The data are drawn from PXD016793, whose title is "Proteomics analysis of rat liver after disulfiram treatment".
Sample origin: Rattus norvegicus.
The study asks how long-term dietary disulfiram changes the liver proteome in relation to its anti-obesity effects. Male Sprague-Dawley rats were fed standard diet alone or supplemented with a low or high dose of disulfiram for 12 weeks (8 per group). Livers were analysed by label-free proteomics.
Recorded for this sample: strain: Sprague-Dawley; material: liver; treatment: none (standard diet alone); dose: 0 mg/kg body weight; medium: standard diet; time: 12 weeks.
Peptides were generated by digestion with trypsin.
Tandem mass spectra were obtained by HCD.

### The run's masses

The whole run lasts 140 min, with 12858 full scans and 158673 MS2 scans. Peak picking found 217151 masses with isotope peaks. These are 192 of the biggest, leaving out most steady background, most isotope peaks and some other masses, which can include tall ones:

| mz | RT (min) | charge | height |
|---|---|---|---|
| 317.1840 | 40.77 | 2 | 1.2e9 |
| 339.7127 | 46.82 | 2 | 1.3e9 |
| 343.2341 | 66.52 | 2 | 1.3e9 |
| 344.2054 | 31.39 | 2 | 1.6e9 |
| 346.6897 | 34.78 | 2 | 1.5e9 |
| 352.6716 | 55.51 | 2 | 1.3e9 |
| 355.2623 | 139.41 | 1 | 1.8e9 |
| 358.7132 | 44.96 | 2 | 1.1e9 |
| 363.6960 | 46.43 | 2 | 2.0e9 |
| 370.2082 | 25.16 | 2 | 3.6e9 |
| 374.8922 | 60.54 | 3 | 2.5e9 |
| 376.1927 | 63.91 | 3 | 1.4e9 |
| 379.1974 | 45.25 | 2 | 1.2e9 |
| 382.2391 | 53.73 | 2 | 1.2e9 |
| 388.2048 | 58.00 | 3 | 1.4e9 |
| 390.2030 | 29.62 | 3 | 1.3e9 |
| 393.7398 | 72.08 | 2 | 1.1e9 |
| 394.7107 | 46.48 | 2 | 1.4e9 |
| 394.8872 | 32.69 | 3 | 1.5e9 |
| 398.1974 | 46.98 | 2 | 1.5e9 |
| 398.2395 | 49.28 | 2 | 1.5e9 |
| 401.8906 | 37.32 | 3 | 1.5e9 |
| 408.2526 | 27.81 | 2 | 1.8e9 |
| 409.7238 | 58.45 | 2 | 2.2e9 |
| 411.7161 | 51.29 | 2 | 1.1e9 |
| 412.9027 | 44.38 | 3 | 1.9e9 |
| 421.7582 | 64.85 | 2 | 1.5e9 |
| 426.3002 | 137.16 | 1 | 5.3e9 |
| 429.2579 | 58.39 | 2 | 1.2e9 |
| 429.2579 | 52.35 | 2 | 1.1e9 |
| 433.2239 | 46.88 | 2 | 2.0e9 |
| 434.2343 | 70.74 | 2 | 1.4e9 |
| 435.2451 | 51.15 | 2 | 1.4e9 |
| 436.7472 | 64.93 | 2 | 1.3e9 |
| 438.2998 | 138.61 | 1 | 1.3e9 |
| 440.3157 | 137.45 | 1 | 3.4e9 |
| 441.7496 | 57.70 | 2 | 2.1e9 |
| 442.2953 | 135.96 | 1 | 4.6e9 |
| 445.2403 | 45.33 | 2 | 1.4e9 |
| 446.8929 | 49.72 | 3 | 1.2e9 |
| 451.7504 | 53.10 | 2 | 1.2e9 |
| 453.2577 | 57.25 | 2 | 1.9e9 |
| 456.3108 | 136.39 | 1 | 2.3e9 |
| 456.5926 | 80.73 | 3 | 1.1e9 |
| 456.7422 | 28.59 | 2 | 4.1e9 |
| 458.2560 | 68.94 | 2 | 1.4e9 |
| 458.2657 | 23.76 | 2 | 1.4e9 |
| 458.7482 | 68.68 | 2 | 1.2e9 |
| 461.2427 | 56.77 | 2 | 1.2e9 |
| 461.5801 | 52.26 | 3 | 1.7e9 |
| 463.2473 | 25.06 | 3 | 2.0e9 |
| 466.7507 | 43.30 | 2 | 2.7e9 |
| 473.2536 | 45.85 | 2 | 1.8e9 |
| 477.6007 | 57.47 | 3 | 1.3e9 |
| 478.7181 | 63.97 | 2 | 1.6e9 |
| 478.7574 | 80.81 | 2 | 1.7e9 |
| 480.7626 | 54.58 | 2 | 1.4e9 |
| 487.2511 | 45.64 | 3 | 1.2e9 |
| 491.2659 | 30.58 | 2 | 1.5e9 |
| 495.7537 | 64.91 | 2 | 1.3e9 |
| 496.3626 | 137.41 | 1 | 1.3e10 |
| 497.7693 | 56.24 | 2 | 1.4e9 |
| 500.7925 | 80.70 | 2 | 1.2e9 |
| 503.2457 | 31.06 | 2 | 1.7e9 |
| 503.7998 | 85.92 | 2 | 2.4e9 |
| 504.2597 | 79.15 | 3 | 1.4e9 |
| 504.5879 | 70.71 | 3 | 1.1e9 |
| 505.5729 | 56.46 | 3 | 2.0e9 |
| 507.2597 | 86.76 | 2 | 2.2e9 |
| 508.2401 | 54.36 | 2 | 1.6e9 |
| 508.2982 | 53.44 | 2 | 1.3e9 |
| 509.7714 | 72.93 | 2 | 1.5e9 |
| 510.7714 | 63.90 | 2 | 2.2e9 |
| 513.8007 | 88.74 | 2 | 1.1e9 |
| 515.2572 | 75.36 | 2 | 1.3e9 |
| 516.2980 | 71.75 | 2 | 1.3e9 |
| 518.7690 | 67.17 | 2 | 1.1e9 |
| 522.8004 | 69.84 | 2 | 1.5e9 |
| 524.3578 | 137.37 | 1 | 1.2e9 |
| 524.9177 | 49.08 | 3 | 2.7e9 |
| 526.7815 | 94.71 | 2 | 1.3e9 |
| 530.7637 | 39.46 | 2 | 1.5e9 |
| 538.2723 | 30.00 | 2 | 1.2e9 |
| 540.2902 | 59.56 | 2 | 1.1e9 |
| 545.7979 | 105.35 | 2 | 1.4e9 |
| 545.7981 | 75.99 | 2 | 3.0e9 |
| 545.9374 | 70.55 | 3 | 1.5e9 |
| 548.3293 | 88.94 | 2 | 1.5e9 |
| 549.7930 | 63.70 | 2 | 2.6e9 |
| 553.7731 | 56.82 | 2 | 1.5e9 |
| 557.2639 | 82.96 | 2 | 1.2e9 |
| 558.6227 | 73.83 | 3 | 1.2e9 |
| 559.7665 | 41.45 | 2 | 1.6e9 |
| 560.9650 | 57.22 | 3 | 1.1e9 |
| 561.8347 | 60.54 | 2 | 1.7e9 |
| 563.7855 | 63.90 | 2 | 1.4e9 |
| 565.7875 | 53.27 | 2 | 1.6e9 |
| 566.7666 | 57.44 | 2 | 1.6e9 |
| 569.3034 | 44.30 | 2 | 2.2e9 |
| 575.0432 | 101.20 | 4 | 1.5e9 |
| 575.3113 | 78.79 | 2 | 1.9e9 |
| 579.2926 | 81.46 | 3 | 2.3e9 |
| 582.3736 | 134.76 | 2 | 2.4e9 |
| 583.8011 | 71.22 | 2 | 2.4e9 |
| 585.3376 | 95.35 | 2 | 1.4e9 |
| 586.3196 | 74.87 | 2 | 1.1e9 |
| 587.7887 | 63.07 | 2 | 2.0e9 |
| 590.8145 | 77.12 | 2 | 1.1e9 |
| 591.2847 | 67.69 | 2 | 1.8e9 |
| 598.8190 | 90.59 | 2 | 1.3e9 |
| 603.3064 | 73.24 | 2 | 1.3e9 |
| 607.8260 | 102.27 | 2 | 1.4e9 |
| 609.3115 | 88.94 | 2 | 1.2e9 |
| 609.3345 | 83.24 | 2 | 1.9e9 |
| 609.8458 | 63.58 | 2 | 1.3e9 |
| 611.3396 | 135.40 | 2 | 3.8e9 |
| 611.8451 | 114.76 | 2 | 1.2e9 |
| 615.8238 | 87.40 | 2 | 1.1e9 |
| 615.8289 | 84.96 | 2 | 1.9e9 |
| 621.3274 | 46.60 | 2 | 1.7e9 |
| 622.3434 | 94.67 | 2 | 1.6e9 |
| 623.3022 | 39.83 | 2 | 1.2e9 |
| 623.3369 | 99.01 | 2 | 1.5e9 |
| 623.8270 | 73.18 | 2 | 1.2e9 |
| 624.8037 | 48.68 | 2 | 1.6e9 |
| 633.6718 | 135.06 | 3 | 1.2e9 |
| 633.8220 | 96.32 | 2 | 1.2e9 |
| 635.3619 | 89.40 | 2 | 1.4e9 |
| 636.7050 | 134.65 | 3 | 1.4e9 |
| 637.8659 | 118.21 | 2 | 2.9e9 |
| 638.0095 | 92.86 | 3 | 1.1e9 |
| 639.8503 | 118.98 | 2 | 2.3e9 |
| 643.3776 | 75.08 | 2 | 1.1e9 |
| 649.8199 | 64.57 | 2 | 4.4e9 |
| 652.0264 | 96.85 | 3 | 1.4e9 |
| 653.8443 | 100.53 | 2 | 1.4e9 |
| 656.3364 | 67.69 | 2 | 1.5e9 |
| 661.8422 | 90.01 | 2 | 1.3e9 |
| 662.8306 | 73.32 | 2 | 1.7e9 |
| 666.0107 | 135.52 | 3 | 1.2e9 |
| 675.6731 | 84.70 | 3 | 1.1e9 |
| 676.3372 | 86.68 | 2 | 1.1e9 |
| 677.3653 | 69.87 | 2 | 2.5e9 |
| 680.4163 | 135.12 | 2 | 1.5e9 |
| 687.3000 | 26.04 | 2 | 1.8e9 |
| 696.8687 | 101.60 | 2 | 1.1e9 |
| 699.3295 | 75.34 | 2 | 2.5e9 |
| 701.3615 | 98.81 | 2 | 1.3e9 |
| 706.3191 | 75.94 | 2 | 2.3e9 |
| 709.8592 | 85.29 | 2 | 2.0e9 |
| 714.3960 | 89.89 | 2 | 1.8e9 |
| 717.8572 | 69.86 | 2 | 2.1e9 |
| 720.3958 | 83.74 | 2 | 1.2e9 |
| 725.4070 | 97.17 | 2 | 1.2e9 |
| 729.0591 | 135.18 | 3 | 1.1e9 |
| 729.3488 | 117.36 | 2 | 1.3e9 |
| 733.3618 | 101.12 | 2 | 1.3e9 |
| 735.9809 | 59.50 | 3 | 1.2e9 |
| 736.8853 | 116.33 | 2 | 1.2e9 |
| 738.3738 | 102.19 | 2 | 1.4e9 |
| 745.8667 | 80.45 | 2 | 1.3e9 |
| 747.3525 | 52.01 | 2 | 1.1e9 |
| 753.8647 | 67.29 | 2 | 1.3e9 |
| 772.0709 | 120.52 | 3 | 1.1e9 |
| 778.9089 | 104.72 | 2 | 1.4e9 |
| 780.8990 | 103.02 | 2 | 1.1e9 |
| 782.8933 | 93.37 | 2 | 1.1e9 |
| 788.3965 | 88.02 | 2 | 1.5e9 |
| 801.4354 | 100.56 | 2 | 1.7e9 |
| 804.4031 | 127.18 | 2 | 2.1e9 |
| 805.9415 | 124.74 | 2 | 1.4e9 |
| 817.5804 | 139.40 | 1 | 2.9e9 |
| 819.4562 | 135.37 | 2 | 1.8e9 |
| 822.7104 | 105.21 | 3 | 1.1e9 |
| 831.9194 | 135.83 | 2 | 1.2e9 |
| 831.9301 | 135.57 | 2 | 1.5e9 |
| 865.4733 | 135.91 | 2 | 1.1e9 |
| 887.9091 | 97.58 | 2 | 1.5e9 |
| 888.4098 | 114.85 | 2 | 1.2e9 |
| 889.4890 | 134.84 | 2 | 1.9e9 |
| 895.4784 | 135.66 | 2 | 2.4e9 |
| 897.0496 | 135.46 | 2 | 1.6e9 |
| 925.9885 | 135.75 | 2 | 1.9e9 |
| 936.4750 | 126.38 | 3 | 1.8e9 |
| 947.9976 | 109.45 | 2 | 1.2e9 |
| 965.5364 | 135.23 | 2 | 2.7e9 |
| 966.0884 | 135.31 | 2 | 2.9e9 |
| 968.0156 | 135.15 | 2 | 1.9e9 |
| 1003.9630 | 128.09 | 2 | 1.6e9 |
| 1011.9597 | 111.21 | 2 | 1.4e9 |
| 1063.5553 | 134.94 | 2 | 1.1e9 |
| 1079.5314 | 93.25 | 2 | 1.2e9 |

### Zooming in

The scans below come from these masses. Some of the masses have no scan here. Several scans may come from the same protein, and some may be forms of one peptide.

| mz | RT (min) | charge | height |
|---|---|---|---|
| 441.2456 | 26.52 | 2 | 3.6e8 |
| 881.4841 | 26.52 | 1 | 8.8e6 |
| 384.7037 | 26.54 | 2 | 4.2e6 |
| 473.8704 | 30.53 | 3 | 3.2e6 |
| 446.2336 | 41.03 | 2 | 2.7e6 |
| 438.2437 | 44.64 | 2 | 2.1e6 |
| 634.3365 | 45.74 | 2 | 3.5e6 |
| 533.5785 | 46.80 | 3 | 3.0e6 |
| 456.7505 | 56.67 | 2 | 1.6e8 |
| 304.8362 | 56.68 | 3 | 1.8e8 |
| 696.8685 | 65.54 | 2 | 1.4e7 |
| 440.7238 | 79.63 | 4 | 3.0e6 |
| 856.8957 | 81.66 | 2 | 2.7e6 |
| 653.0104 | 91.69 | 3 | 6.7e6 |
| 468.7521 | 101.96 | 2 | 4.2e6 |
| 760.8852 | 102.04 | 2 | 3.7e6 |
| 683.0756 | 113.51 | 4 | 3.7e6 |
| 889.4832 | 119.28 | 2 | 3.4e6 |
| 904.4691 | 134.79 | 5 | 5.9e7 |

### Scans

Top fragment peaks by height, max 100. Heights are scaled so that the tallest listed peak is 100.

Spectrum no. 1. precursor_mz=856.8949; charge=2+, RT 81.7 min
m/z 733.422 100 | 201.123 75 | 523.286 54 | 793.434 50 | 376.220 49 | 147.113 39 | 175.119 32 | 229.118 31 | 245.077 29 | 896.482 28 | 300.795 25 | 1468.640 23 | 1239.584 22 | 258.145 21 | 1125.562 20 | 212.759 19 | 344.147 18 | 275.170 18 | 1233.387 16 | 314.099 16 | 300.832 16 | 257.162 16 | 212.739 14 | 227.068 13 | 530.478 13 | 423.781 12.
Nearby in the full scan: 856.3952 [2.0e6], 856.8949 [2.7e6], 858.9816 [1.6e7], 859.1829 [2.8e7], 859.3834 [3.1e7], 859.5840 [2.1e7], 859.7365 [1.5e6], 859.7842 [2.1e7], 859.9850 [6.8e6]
Fragment ions: 147.113 (y1 +K), 275.170 (y2 +Q), 376.220 (y3 +T), 523.286 (y4 +F), 733.422 (y6 +PI), 896.482 (y7 +Y), 1125.562 (y9 +DN), 1239.584 (y10 +N), 229.118 (b2 +VE), 344.147 (b3 +D), 257.162 (y2-H2O), 258.145 (y2-NH3), 201.123 (a2), 227.068 (int(ED-H2O)), 245.077 (int(ED))
Proposed peptide: VEDENDNYPIFTQK picked at isotope +1 [0.99]
Protein: Desmocollin 2 (Dsc2, D3ZJR7)

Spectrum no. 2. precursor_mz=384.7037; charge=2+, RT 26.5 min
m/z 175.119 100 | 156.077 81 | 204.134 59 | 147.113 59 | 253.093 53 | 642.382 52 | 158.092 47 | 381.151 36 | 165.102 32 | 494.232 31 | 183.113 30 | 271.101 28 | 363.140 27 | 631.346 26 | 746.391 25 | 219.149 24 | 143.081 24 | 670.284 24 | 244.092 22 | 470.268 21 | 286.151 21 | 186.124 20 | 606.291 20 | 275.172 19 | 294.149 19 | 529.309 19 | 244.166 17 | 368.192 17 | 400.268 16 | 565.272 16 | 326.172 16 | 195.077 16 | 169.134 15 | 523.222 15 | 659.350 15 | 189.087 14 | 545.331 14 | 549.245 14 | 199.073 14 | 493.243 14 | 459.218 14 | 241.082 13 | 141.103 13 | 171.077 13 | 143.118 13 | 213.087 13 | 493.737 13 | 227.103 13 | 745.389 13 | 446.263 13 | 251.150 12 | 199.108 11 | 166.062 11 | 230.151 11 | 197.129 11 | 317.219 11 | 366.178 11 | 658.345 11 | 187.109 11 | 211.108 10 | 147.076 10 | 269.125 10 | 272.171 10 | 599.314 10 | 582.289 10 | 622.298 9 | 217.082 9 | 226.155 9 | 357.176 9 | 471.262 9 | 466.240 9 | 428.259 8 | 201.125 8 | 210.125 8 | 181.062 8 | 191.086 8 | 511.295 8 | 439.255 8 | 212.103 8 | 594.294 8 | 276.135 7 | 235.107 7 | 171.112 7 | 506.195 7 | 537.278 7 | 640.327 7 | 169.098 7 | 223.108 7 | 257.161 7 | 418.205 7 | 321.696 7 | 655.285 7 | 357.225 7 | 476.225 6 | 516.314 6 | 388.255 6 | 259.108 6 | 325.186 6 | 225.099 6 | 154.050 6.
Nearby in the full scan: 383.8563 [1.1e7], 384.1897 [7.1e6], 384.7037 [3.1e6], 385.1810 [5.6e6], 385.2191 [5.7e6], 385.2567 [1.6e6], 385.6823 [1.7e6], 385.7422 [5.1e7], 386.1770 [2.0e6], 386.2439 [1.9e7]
Fragment ions: 147.113 (y1 +K), 204.134 (y2 +G), 275.172 (y3 +A), 388.255 (y4 +L), 516.314 (y5 +Q), 631.346 (y6 +D), 253.093 (b2 +HD), 381.151 (b3 +Q), 494.232 (b4 +L), 565.272 (b5 +A), 622.298 (b6 +G), 186.124 (y2-H2O), 187.109 (y2-NH3), 257.161 (y3-H2O), 363.140 (b3-H2O), 476.225 (b4-H2O), 225.099 (a2), 466.240 (a4), 537.278 (a5), 357.176 (int(DQL))
Proposed peptide: HDQLAGK [0.99]
Protein: Phosphatidylethanolamine-binding protein 1 (Pebp1, P31044)

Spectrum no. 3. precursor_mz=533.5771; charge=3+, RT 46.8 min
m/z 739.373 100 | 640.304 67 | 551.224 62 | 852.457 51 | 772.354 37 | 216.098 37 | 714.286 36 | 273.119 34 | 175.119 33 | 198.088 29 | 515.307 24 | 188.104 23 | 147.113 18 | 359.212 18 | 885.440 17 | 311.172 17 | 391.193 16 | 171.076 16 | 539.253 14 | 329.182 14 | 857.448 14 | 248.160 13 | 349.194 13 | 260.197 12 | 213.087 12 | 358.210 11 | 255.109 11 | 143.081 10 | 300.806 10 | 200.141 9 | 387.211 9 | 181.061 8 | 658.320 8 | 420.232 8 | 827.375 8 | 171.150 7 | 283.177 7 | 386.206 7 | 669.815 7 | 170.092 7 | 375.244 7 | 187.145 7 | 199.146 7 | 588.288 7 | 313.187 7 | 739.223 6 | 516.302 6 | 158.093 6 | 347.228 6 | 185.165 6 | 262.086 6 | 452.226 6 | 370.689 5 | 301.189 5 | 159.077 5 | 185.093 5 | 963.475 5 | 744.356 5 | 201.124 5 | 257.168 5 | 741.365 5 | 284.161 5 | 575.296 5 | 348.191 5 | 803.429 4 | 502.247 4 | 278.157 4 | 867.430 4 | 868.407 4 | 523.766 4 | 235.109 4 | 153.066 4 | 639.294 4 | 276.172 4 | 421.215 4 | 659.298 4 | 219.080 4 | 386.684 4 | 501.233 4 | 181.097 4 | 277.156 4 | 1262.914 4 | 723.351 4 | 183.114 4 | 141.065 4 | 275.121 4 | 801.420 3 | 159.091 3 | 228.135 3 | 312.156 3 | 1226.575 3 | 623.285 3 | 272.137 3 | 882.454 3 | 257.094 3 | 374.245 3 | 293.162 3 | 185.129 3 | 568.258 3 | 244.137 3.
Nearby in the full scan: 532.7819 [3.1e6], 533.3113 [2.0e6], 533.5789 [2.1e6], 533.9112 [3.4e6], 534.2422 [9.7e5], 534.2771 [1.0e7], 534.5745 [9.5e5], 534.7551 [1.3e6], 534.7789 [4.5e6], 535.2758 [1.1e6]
Fragment ions: 175.119 (y1 +R), 391.193 (y3 +TD), 551.224 (y4 +C(cam)), 714.286 (y5 +Y), 827.375 (y6 +L), 658.320 (b6), 772.354 (b7 +N), 386.684 (b7 2+), 885.440 (b8 +L), 158.093 (y1-NH3), 272.137 (y2-H2O), 273.119 (y2-NH3), 640.304 (b6-H2O), 867.430 (b8-H2O), 868.407 (b8-NH3), 201.124 (a2), 857.448 (a8), 386.206 (int(TGNL))
Proposed peptide: IDRDTGNLYC(cam)TDR [0.99]
Protein: Desmocollin 2 (Dsc2, D3ZJR7)
Probably mixed in: NTIVTSYNR (2+, m/z 534.28): 216.098 (b2), 329.182 (b3), 452.226 (y3), 539.253 (y4), 739.373 (y6), 852.457 (y7)

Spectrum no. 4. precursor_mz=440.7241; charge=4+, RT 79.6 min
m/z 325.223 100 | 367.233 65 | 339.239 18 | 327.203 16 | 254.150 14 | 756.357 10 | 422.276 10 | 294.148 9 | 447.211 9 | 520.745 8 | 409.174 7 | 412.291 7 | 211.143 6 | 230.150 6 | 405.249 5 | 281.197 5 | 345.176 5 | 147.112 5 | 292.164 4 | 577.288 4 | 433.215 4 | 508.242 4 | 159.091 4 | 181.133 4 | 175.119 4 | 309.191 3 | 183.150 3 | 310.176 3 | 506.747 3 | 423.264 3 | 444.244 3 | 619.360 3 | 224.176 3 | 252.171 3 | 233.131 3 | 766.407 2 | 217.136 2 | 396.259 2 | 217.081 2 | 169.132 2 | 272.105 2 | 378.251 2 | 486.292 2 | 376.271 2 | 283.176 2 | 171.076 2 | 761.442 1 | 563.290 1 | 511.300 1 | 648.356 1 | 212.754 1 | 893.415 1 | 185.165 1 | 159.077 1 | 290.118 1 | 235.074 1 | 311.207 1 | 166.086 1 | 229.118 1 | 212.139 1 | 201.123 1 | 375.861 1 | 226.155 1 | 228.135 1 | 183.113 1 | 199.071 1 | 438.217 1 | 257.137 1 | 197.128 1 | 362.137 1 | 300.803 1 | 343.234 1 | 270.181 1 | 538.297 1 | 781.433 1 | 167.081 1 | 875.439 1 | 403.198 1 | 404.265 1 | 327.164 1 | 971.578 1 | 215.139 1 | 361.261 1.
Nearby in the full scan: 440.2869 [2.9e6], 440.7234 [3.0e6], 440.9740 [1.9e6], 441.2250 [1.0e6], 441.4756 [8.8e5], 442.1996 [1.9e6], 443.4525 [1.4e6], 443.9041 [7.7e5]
Fragment ions: 147.112 (y1 +K), 294.148 (y2 +M(ox)), 409.174 (y3 +N(deam)), 508.242 (y4 +V), 433.215 (b3 +FRE), 756.357 (b5 +WH), 893.415 (b6 +H), 447.211 (b6 2+), 520.745 (b7 2+ +F), 577.288 (b8 2+ +L), 230.150 (y2-CH4SO), 345.176 (y3-CH4SO), 444.244 (y4-CH4SO), 159.091 (Imm-W)
Proposed peptide: FREWHHFLVVN(deam)M(ox)K [0.98]
Protein: Phosphatidylethanolamine-binding protein 1 (Pebp1, P31044)

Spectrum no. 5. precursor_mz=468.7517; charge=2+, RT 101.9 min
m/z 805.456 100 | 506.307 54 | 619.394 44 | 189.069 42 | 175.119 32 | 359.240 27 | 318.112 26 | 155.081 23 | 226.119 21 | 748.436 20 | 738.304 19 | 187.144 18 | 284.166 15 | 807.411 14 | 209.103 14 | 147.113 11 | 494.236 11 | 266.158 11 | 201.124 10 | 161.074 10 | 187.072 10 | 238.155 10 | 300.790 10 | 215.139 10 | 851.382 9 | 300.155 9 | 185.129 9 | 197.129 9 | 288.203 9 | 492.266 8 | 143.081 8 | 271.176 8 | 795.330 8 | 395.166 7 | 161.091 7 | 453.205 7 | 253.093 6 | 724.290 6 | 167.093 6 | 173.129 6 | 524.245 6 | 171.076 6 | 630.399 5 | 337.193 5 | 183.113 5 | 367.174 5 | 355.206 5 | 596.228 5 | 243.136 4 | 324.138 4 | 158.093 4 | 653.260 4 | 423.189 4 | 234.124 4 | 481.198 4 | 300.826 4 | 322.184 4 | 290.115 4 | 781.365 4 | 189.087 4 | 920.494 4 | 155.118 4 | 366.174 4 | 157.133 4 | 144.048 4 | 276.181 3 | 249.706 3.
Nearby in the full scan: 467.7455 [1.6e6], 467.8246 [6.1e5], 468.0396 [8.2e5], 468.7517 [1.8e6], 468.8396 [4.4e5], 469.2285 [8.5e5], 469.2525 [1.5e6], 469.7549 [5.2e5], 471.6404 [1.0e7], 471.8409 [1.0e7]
Fragment ions: 175.119 (y1 +R), 288.203 (y2 +L), 359.240 (y3 +A), 506.307 (y4 +F), 619.394 (y5 +L), 748.436 (y6 +E), 805.456 (y7 +G), 189.069 (b2 +MG), 318.112 (b3 +E), 158.093 (y1-NH3), 271.176 (y2-NH3), 161.074 (a2), 290.115 (a3), 157.133 (int(AL-CO)), 185.129 (int(AL)), 187.072 (int(GE)), 215.139 (int(EL-CO)), 243.136 (int(EL)), 300.155 (int(GEL))
Proposed peptide: MGELFALR [0.99]
Protein: Required for meiotic nuclear division 1 homolog (Rmnd1, E9PU34)

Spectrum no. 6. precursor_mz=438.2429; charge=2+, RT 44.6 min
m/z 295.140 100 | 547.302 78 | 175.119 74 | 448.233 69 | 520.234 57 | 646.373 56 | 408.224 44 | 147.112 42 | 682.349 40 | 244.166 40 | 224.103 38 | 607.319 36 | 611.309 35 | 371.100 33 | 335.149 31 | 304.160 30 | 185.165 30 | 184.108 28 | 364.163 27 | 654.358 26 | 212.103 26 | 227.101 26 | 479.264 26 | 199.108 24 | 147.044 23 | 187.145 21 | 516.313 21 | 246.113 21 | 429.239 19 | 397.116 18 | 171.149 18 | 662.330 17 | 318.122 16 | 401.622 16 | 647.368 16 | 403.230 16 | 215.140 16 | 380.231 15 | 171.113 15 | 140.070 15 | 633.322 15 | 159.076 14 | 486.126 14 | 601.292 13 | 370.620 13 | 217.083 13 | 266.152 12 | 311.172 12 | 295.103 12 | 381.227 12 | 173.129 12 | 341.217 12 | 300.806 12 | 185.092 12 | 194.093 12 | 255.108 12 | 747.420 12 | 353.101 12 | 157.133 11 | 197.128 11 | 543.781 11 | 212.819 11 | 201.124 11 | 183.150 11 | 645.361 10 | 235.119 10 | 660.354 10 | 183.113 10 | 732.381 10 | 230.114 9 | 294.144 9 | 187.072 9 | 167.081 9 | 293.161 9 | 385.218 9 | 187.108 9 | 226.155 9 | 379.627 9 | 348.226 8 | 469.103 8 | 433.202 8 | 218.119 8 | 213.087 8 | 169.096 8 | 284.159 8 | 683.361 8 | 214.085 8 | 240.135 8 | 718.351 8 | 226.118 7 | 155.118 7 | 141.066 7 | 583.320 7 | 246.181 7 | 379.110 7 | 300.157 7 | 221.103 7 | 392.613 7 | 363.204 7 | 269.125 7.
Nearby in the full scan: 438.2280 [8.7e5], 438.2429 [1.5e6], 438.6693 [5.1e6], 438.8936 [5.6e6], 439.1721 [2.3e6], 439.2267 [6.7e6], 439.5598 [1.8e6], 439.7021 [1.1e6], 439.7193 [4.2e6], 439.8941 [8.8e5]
Fragment ions: 175.119 (y1 +R), 335.149 (y2 +C(cam)), 448.233 (y3 +I), 547.302 (y4 +V), 646.373 (y5 +V), 747.420 (y6 +T), 230.114 (b2 +QT), 318.122 (y2-NH3), 212.103 (b2-H2O), 213.087 (b2-NH3), 311.172 (b3-H2O), 683.361 (b6-H2O), 429.239 (prec-H2O 2+)
Proposed peptide: QTVVIC(cam)R [0.99]
Protein: Desmocollin 2 (Dsc2, D3ZJR7)
Probably mixed in: IDRPEAISEER (3+, m/z 438.89): 304.160 (y2), 385.218 (b3), 433.202 (y3), 520.234 (y4), 633.322 (y5), 682.349 (b6)

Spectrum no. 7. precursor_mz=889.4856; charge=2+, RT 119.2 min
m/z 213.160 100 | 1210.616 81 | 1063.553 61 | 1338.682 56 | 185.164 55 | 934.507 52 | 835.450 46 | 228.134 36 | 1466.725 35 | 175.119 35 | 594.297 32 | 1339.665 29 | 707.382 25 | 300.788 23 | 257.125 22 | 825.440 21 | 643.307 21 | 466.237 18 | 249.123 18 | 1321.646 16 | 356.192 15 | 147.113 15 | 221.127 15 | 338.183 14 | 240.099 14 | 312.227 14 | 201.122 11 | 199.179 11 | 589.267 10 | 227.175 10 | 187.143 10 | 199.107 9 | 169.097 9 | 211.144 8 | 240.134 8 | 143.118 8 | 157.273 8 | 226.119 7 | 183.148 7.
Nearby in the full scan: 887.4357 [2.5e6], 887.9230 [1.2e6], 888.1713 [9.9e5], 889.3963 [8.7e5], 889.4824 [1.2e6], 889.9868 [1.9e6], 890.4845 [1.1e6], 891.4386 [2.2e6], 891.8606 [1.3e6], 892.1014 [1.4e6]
Fragment ions: 175.119 (y1 +R), 338.183 (y2 +Y), 466.237 (y3 +Q), 594.297 (y4 +Q), 707.382 (y5 +L), 835.450 (y6 +Q), 934.507 (y7 +V), 1063.553 (y8 +E), 1210.616 (y9 +F), 1338.682 (y10 +Q), 1466.725 (y11 +Q), 213.160 (b2 +VL), 312.227 (b3 +V), 1321.646 (y10-NH3), 185.164 (a2), 228.134 (int(VQ)), 257.125 (int(QQ)), 356.192 (int(VQQ))
Proposed peptide: VLVQQFEVQLQQYR [0.99]
Protein: Nucleoporin p58/p45 (Nup58, P70581)

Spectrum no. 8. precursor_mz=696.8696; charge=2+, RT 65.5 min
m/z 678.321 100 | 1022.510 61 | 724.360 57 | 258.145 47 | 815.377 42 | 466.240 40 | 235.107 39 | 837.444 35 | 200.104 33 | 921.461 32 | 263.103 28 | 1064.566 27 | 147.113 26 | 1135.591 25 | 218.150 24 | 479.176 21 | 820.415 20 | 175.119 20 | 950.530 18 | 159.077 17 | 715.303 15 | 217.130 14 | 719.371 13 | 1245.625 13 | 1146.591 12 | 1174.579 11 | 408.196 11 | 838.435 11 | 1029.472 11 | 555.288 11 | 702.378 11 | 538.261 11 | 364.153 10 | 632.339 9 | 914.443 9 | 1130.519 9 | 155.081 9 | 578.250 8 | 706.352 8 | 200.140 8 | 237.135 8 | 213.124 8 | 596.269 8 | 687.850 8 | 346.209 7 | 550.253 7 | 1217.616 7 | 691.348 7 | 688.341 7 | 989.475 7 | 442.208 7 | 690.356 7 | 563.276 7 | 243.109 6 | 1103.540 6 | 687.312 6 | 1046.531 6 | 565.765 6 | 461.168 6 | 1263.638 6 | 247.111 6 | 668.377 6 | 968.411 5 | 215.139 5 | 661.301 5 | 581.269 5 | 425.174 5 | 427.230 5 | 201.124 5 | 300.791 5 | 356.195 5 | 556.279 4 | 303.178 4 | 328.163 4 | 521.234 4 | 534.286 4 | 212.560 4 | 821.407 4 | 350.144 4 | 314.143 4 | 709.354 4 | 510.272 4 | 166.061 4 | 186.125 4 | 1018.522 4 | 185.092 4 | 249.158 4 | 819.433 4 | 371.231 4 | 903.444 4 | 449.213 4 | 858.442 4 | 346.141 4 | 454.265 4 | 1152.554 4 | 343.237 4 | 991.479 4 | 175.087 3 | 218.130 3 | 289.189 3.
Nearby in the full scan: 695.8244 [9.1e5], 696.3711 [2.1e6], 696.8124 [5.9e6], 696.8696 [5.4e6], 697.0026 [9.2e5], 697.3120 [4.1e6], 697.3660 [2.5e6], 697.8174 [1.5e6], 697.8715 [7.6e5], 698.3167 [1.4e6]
Fragment ions: 175.119 (y1 +R), 632.339 (y5), 719.371 (y6 +S), 820.415 (y7 +T), 921.461 (y8 +T), 1022.510 (y9 +T), 1135.591 (y10 +I), 159.077 (b2 +TG), 258.145 (b3 +V), 371.231 (b4 +I), 903.444 (y8-H2O), 454.265 (b5-H2O), 343.237 (a4)
Proposed peptide: TGVITTTSTQLDR [0.99]
Protein: Desmocollin 2 (Dsc2, D3ZJR7)

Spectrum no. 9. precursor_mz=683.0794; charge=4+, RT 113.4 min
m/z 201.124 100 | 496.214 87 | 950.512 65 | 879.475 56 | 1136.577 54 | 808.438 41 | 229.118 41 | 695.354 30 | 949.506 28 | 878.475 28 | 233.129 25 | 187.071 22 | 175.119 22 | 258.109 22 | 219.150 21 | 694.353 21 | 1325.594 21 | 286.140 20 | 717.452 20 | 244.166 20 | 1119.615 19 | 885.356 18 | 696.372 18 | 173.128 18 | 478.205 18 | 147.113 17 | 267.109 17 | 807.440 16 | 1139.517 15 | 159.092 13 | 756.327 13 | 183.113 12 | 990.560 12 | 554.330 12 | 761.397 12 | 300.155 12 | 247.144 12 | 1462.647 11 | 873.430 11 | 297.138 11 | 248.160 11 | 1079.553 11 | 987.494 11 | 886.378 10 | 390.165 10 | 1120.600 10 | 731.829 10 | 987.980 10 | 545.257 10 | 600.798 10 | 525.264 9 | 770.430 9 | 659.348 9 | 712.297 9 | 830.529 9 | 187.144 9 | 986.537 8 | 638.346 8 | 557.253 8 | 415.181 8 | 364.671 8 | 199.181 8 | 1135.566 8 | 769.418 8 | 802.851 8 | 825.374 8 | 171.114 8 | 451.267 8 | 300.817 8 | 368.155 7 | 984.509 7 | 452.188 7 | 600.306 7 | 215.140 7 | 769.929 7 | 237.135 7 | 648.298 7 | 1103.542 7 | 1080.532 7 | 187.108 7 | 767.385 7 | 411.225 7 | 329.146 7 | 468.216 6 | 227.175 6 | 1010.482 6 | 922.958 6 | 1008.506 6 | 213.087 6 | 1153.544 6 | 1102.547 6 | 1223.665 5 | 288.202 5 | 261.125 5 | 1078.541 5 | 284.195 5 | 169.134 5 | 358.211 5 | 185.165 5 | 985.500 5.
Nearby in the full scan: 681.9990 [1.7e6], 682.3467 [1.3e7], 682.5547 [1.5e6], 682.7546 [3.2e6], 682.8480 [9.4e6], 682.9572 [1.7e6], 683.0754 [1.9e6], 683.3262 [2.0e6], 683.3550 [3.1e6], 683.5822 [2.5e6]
Fragment ions: 147.113 (y1 +K), 248.160 (y2 +T), 411.225 (y3 +Y), 525.264 (y4 +N), 638.346 (y5 +L), 767.385 (y6 +E), 1010.482 (y8 +NE), 1139.517 (y9 +E), 1325.594 (y10 +W), 1462.647 (y11 +H), 731.829 (y11 2+), 873.430 (y14 2+ +ALV), 922.958 (y15 2+ +V), 987.494 (y16 2+ +E), 267.109 (b2 +HE), 368.155 (b3 +T), 496.214 (b4 +Q), 297.138 (b5 2+ +P), 756.327 (b6 +Y), 885.356 (b7 +E), 478.205 (b4-H2O), 468.216 (a4), 284.195 (int(VAL)), 300.155 (int(EVA)), 390.165 (int(PYE)), 159.092 (Imm-W)
Proposed peptide: HETQPYEVALVHWENEELNYTK [0.99]
Protein: Required for meiotic nuclear division 1 homolog (Rmnd1, E9PU34)

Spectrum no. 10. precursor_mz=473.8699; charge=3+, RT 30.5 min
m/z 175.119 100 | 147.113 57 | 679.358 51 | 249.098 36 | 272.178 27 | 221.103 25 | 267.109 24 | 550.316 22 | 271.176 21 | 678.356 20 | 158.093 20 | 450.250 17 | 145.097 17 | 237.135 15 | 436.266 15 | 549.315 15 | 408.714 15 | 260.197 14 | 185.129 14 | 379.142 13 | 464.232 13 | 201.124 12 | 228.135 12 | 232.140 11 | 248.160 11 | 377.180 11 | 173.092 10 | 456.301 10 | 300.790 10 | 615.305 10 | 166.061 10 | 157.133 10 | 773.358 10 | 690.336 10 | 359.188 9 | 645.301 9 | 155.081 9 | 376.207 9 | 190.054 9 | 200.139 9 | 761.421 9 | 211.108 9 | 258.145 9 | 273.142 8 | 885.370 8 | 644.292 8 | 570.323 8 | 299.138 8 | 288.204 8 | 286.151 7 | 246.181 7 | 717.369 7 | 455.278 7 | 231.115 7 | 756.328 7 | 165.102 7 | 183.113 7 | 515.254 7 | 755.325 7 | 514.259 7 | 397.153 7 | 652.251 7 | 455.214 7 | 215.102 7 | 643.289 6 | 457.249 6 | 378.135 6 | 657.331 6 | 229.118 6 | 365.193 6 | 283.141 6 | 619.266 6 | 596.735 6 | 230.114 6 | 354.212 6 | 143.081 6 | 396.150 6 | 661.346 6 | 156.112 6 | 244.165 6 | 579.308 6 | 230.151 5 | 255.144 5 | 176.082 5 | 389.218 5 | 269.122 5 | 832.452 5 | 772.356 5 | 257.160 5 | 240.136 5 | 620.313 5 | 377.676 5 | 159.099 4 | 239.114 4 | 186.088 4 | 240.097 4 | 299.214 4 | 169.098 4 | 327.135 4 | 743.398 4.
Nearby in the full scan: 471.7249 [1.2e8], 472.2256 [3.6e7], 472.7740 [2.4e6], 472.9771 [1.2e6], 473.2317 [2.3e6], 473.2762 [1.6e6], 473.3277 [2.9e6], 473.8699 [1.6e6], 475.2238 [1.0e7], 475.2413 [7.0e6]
Fragment ions: 147.113 (y1 +K), 389.218 (y3 +NQ), 619.266 (y5 +DD), 885.370 (y7 +HE), 596.735 (y9 2+ +FC(cam)), 228.135 (b2 +VQ), 257.160 (y2-H2O), 258.145 (y2-NH3), 652.251 (y10-NH3 2+), 211.108 (b2-NH3), 200.139 (a2)
Proposed peptide: VQFC(cam)HEDDNQK [0.90]
Protein: Desmocollin 2 (Dsc2, D3ZJR7)

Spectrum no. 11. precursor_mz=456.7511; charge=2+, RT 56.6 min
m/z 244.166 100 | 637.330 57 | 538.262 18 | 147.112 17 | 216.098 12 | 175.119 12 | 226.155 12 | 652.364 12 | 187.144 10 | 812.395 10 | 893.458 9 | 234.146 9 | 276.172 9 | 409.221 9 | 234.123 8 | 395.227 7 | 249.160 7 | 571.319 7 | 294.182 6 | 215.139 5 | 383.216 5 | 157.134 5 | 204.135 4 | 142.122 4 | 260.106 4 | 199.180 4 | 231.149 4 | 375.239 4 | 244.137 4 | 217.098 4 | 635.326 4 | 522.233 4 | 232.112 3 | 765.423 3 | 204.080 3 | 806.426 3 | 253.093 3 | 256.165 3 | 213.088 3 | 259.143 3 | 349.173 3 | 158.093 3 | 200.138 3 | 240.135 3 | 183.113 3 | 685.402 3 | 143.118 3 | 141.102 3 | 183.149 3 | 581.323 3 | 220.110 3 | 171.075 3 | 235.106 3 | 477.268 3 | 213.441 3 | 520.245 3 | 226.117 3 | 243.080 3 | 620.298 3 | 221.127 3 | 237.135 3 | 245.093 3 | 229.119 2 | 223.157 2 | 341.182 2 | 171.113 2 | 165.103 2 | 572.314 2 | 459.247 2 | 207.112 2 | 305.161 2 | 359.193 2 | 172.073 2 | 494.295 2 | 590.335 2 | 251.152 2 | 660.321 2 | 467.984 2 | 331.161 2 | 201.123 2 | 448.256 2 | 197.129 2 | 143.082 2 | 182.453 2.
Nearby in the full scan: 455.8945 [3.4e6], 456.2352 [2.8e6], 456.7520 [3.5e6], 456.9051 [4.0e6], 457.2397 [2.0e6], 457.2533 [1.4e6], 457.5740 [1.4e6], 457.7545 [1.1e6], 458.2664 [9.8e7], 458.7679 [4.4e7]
Fragment ions: 175.119 (y1 +R), 409.221 (y3 +SF), 538.262 (y4 +E), 637.330 (y5 +V), 765.423 (y6 +K), 383.216 (y6 2+), 276.172 (b2 +FK), 375.239 (b3 +V), 158.093 (y1-NH3), 305.161 (y2-NH3), 520.245 (y4-H2O), 620.298 (y5-NH3), 259.143 (b2-NH3)
Proposed peptide: FKVESFR [0.95]
Protein: Phosphatidylethanolamine-binding protein 1 (Pebp1, P31044)

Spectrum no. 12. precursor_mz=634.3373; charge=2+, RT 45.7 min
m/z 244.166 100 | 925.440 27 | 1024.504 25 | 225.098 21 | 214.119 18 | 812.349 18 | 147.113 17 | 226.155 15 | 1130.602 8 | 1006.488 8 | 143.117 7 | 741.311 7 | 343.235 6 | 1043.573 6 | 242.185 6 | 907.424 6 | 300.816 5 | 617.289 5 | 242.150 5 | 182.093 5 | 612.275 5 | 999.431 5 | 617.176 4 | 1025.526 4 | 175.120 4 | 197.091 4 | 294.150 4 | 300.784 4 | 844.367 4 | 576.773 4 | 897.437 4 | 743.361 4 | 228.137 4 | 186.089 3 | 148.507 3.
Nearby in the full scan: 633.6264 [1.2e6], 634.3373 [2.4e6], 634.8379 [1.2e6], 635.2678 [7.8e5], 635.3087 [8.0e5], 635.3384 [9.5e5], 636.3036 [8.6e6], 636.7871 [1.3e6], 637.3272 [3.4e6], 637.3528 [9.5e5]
Fragment ions: 147.113 (y1 +K), 244.166 (y2 +P), 343.235 (y3 +V), 1043.573 (y10), 1130.602 (y11 +S), 225.098 (b2 +HS), 612.275 (b6), 741.311 (b7 +E), 812.349 (b8 +A), 925.440 (b9 +L), 1024.504 (b10 +V), 226.155 (y2-H2O), 907.424 (b9-H2O), 1006.488 (b10-H2O), 897.437 (a9)
Proposed peptide: HSSVSNEALVPK [0.99]
Protein: Required for meiotic nuclear division 1 homolog (Rmnd1, E9PU34)

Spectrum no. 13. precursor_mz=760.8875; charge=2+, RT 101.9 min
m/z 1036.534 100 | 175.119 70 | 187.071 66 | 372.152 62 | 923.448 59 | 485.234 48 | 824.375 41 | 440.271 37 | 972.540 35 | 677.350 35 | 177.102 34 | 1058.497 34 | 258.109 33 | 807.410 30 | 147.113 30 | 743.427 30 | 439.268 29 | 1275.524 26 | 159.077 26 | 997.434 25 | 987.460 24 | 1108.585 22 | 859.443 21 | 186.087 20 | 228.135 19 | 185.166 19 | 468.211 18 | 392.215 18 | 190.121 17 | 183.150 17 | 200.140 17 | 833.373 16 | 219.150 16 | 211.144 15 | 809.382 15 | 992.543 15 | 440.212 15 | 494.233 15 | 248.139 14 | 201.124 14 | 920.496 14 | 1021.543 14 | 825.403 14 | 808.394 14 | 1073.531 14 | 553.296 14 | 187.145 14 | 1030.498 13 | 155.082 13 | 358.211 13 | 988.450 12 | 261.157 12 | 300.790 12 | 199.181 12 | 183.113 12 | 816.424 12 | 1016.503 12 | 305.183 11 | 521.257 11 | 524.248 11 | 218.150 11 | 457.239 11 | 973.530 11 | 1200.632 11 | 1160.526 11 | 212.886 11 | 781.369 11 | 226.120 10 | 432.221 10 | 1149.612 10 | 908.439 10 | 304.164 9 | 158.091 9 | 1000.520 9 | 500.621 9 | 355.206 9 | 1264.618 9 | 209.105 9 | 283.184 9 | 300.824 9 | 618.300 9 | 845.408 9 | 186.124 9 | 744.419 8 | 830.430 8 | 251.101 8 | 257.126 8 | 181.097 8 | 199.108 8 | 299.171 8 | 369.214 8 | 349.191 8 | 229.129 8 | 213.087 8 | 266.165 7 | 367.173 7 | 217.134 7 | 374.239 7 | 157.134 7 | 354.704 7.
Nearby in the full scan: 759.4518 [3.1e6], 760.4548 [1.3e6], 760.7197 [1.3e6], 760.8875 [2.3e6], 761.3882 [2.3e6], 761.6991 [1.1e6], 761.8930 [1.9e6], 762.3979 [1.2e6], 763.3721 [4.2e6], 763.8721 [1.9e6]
Fragment ions: 147.113 (y1 +K), 218.150 (y2 +A), 305.183 (y3 +S), 392.215 (y4 +S), 521.257 (y5 +E), 677.350 (y7 +GV), 824.375 (y8 +M(ox)), 923.448 (y9 +V), 1036.534 (y10 +L), 1149.612 (y11 +I), 187.071 (b2 +DA), 258.109 (b3 +A), 372.152 (b4 +N), 485.234 (b5 +I), 1000.520 (b10), 200.140 (y2-H2O), 201.124 (y2-NH3), 972.540 (y10-CH4SO), 468.211 (b5-NH3), 159.077 (a2), 457.239 (a5), 257.126 (int(AAN)), 299.171 (int(ANI))
Proposed peptide: DAANILVM(ox)GVESSAK [0.99]
Protein: Required for meiotic nuclear division 1 homolog (Rmnd1, E9PU34)

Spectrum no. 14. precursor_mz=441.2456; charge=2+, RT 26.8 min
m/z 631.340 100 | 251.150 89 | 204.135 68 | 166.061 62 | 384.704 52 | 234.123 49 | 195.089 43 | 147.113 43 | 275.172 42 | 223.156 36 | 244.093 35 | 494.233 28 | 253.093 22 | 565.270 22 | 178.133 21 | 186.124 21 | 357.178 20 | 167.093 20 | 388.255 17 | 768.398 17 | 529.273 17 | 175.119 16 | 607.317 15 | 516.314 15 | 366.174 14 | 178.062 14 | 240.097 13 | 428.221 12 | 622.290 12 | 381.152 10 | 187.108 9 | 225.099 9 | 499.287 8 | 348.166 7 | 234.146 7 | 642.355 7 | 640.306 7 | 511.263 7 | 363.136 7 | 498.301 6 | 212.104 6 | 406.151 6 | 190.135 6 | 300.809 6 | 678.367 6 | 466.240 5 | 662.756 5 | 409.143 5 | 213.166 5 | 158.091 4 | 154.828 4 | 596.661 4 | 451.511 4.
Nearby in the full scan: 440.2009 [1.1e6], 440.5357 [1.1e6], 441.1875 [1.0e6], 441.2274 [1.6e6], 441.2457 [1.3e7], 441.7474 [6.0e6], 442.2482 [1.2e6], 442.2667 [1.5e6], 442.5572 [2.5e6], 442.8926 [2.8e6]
Against scan 2, this peptide measures about 113.08 Da heavier. The two peak together, so the shorter may have broken off the longer in the ion source. The peaks in common include scan 2's y1, y2, y3, y4, y5 and y6. Moved by the same mass: that scan's b2 to 366.174 (b3 here), b3 to 494.233 (b4 here), b4 to 607.317 (b5 here).
Fragment ions: 147.113 (y1 +K), 204.135 (y2 +G), 275.172 (y3 +A), 388.255 (y4 +L), 516.314 (y5 +Q), 631.340 (y6 +D), 768.398 (y7 +H), 384.704 (y7 2+), 251.150 (b2 +LH), 366.174 (b3 +D), 494.233 (b4 +Q), 607.317 (b5 +L), 186.124 (y2-H2O), 187.108 (y2-NH3), 499.287 (y5-NH3), 348.166 (b3-H2O), 223.156 (a2), 466.240 (a4), 225.099 (int(HD-CO)), 244.093 (int(DQ)), 253.093 (int(HD)), 357.178 (int(DQL)), 381.152 (int(HDQ))
Proposed peptide: LHDQLAGK [0.99]
Protein: Phosphatidylethanolamine-binding protein 1 (Pebp1, P31044)

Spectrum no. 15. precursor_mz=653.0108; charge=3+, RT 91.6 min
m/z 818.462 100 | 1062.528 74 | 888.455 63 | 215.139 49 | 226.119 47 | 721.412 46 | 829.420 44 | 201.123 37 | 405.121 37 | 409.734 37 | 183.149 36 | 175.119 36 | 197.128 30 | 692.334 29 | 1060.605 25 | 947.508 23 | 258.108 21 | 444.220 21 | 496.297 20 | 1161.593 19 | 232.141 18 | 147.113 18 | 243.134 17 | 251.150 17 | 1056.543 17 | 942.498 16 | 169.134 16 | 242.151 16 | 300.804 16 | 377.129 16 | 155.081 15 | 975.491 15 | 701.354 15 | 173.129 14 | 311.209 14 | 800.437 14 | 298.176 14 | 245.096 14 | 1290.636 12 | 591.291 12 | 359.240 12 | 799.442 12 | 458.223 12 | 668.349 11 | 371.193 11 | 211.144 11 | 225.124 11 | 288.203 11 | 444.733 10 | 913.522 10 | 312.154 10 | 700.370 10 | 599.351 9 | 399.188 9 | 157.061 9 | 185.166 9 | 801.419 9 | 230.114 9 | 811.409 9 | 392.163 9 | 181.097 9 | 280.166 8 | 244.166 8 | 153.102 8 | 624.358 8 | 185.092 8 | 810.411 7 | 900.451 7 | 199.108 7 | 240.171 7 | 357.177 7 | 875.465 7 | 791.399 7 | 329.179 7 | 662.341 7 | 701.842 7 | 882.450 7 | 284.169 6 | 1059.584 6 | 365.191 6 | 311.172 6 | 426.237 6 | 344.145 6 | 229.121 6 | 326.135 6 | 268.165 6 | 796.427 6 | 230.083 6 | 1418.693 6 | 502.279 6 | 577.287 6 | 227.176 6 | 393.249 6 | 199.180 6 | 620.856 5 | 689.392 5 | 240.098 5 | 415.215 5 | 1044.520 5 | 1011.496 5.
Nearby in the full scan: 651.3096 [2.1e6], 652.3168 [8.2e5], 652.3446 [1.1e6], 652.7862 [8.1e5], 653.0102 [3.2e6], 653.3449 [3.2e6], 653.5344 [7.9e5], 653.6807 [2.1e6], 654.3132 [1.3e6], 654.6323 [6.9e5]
Fragment ions: 175.119 (y1 +R), 288.203 (y2 +L), 359.240 (y3 +A), 496.297 (y4 +H), 624.358 (y5 +Q), 721.412 (y6 +P), 818.462 (y7 +P), 409.734 (y7 2+), 947.508 (y8 +E), 1062.528 (y9 +D), 1161.593 (y10 +V), 1290.636 (y11 +E), 1418.693 (y12 +Q), 226.119 (b3 +AGP), 426.237 (b5 +LS), 796.427 (b8 +LQE), 1044.520 (y9-H2O), 701.354 (y12-NH3 2+), 268.165 (int(GPL)), 280.166 (int(PLS-H2O)), 298.176 (int(PLS)), 326.135 (int(EVD-H2O)), 344.145 (int(EVD)), 357.177 (int(QEV)), 371.193 (int(LQE)), 458.223 (int(SLQE))
Proposed peptide: AGPLSLQEVDEPPQHALR [0.99]
Protein: Phosphatidylethanolamine-binding protein 1 (Pebp1, P31044)

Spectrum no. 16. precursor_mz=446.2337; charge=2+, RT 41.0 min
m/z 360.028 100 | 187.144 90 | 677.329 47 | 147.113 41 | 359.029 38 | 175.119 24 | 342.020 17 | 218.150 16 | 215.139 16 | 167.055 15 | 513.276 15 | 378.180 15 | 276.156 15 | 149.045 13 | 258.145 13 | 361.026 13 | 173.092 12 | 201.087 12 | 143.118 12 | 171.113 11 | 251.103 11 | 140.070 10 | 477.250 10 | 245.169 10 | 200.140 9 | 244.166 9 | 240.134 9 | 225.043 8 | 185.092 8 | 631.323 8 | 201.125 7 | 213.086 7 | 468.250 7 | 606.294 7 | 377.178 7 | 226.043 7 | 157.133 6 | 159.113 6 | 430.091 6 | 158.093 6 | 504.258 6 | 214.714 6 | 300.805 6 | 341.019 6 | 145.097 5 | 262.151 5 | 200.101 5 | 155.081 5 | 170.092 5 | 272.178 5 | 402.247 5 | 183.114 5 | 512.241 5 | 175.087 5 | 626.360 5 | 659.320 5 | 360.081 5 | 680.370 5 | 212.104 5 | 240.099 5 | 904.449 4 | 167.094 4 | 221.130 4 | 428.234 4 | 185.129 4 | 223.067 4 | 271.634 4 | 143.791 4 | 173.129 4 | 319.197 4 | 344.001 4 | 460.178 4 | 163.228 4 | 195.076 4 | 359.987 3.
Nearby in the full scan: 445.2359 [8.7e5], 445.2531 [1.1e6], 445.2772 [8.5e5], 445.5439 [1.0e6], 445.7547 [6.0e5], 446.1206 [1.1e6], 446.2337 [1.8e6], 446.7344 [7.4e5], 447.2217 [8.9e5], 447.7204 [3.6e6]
Fragment ions: 147.113 (y1 +K), 218.150 (y2 +A), 378.180 (y3 +C(cam)), 477.250 (y4 +V), 606.294 (y5 +E), 677.329 (y6 +A), 215.139 (b2 +TL), 200.140 (y2-H2O), 201.125 (y2-NH3), 659.320 (y6-H2O), 187.144 (a2)
Proposed peptide: TLAEVC(cam)AK [0.99]
Protein: Desmocollin 2 (Dsc2, D3ZJR7)

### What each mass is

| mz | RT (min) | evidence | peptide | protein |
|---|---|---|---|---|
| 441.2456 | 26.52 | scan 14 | LHDQLAGK | Pebp1 |
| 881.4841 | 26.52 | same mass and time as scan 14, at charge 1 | LHDQLAGK | Pebp1 |
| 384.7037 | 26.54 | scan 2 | HDQLAGK | Pebp1 |
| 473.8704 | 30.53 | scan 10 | VQFC(cam)HEDDNQK | Dsc2 |
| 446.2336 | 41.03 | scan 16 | TLAEVC(cam)AK | Dsc2 |
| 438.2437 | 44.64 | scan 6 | QTVVIC(cam)R | Dsc2 |
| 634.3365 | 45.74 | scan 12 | HSSVSNEALVPK | Rmnd1 |
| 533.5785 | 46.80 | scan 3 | IDRDTGNLYC(cam)TDR | Dsc2 |
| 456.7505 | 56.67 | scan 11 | FKVESFR | Pebp1 |
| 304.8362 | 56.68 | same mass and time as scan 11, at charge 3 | FKVESFR | Pebp1 |
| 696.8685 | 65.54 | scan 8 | TGVITTTSTQLDR | Dsc2 |
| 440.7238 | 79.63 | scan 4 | FREWHHFLVVN(deam)M(ox)K | Pebp1 |
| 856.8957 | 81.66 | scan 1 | VEDENDNYPIFTQK picked at isotope +1 | Dsc2 |
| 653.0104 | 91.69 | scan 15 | AGPLSLQEVDEPPQHALR | Pebp1 |
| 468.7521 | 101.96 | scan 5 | MGELFALR | Rmnd1 |
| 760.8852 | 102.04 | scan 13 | DAANILVM(ox)GVESSAK | Rmnd1 |
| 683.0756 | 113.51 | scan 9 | HETQPYEVALVHWENEELNYTK | Rmnd1 |
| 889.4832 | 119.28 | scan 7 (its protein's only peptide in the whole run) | VLVQQFEVQLQQYR | Nup58 (rests on one peptide) |
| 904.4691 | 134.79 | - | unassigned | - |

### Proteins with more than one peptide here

- Scans 1, 3, 6, 8, 10 and 16: 6 peptides of Desmocollin 2 (Dsc2, D3ZJR7). These scans cover residues 188-200, 233-246, 301-313, 580-586, 839-849 and 894-901 of its 902 residues.
- Scans 2, 4, 11, 14 and 15: 5 peptides of Phosphatidylethanolamine-binding protein 1 (Pebp1, P31044). These scans cover residues 9-26, 81-93, 149-155 and 180-187 of its 187 residues.
- Scans 5, 9, 12 and 13: 4 peptides of Required for meiotic nuclear division 1 homolog (Rmnd1, E9PU34). These scans cover residues 128-139, 206-220, 255-276 and 354-361 of its 450 residues.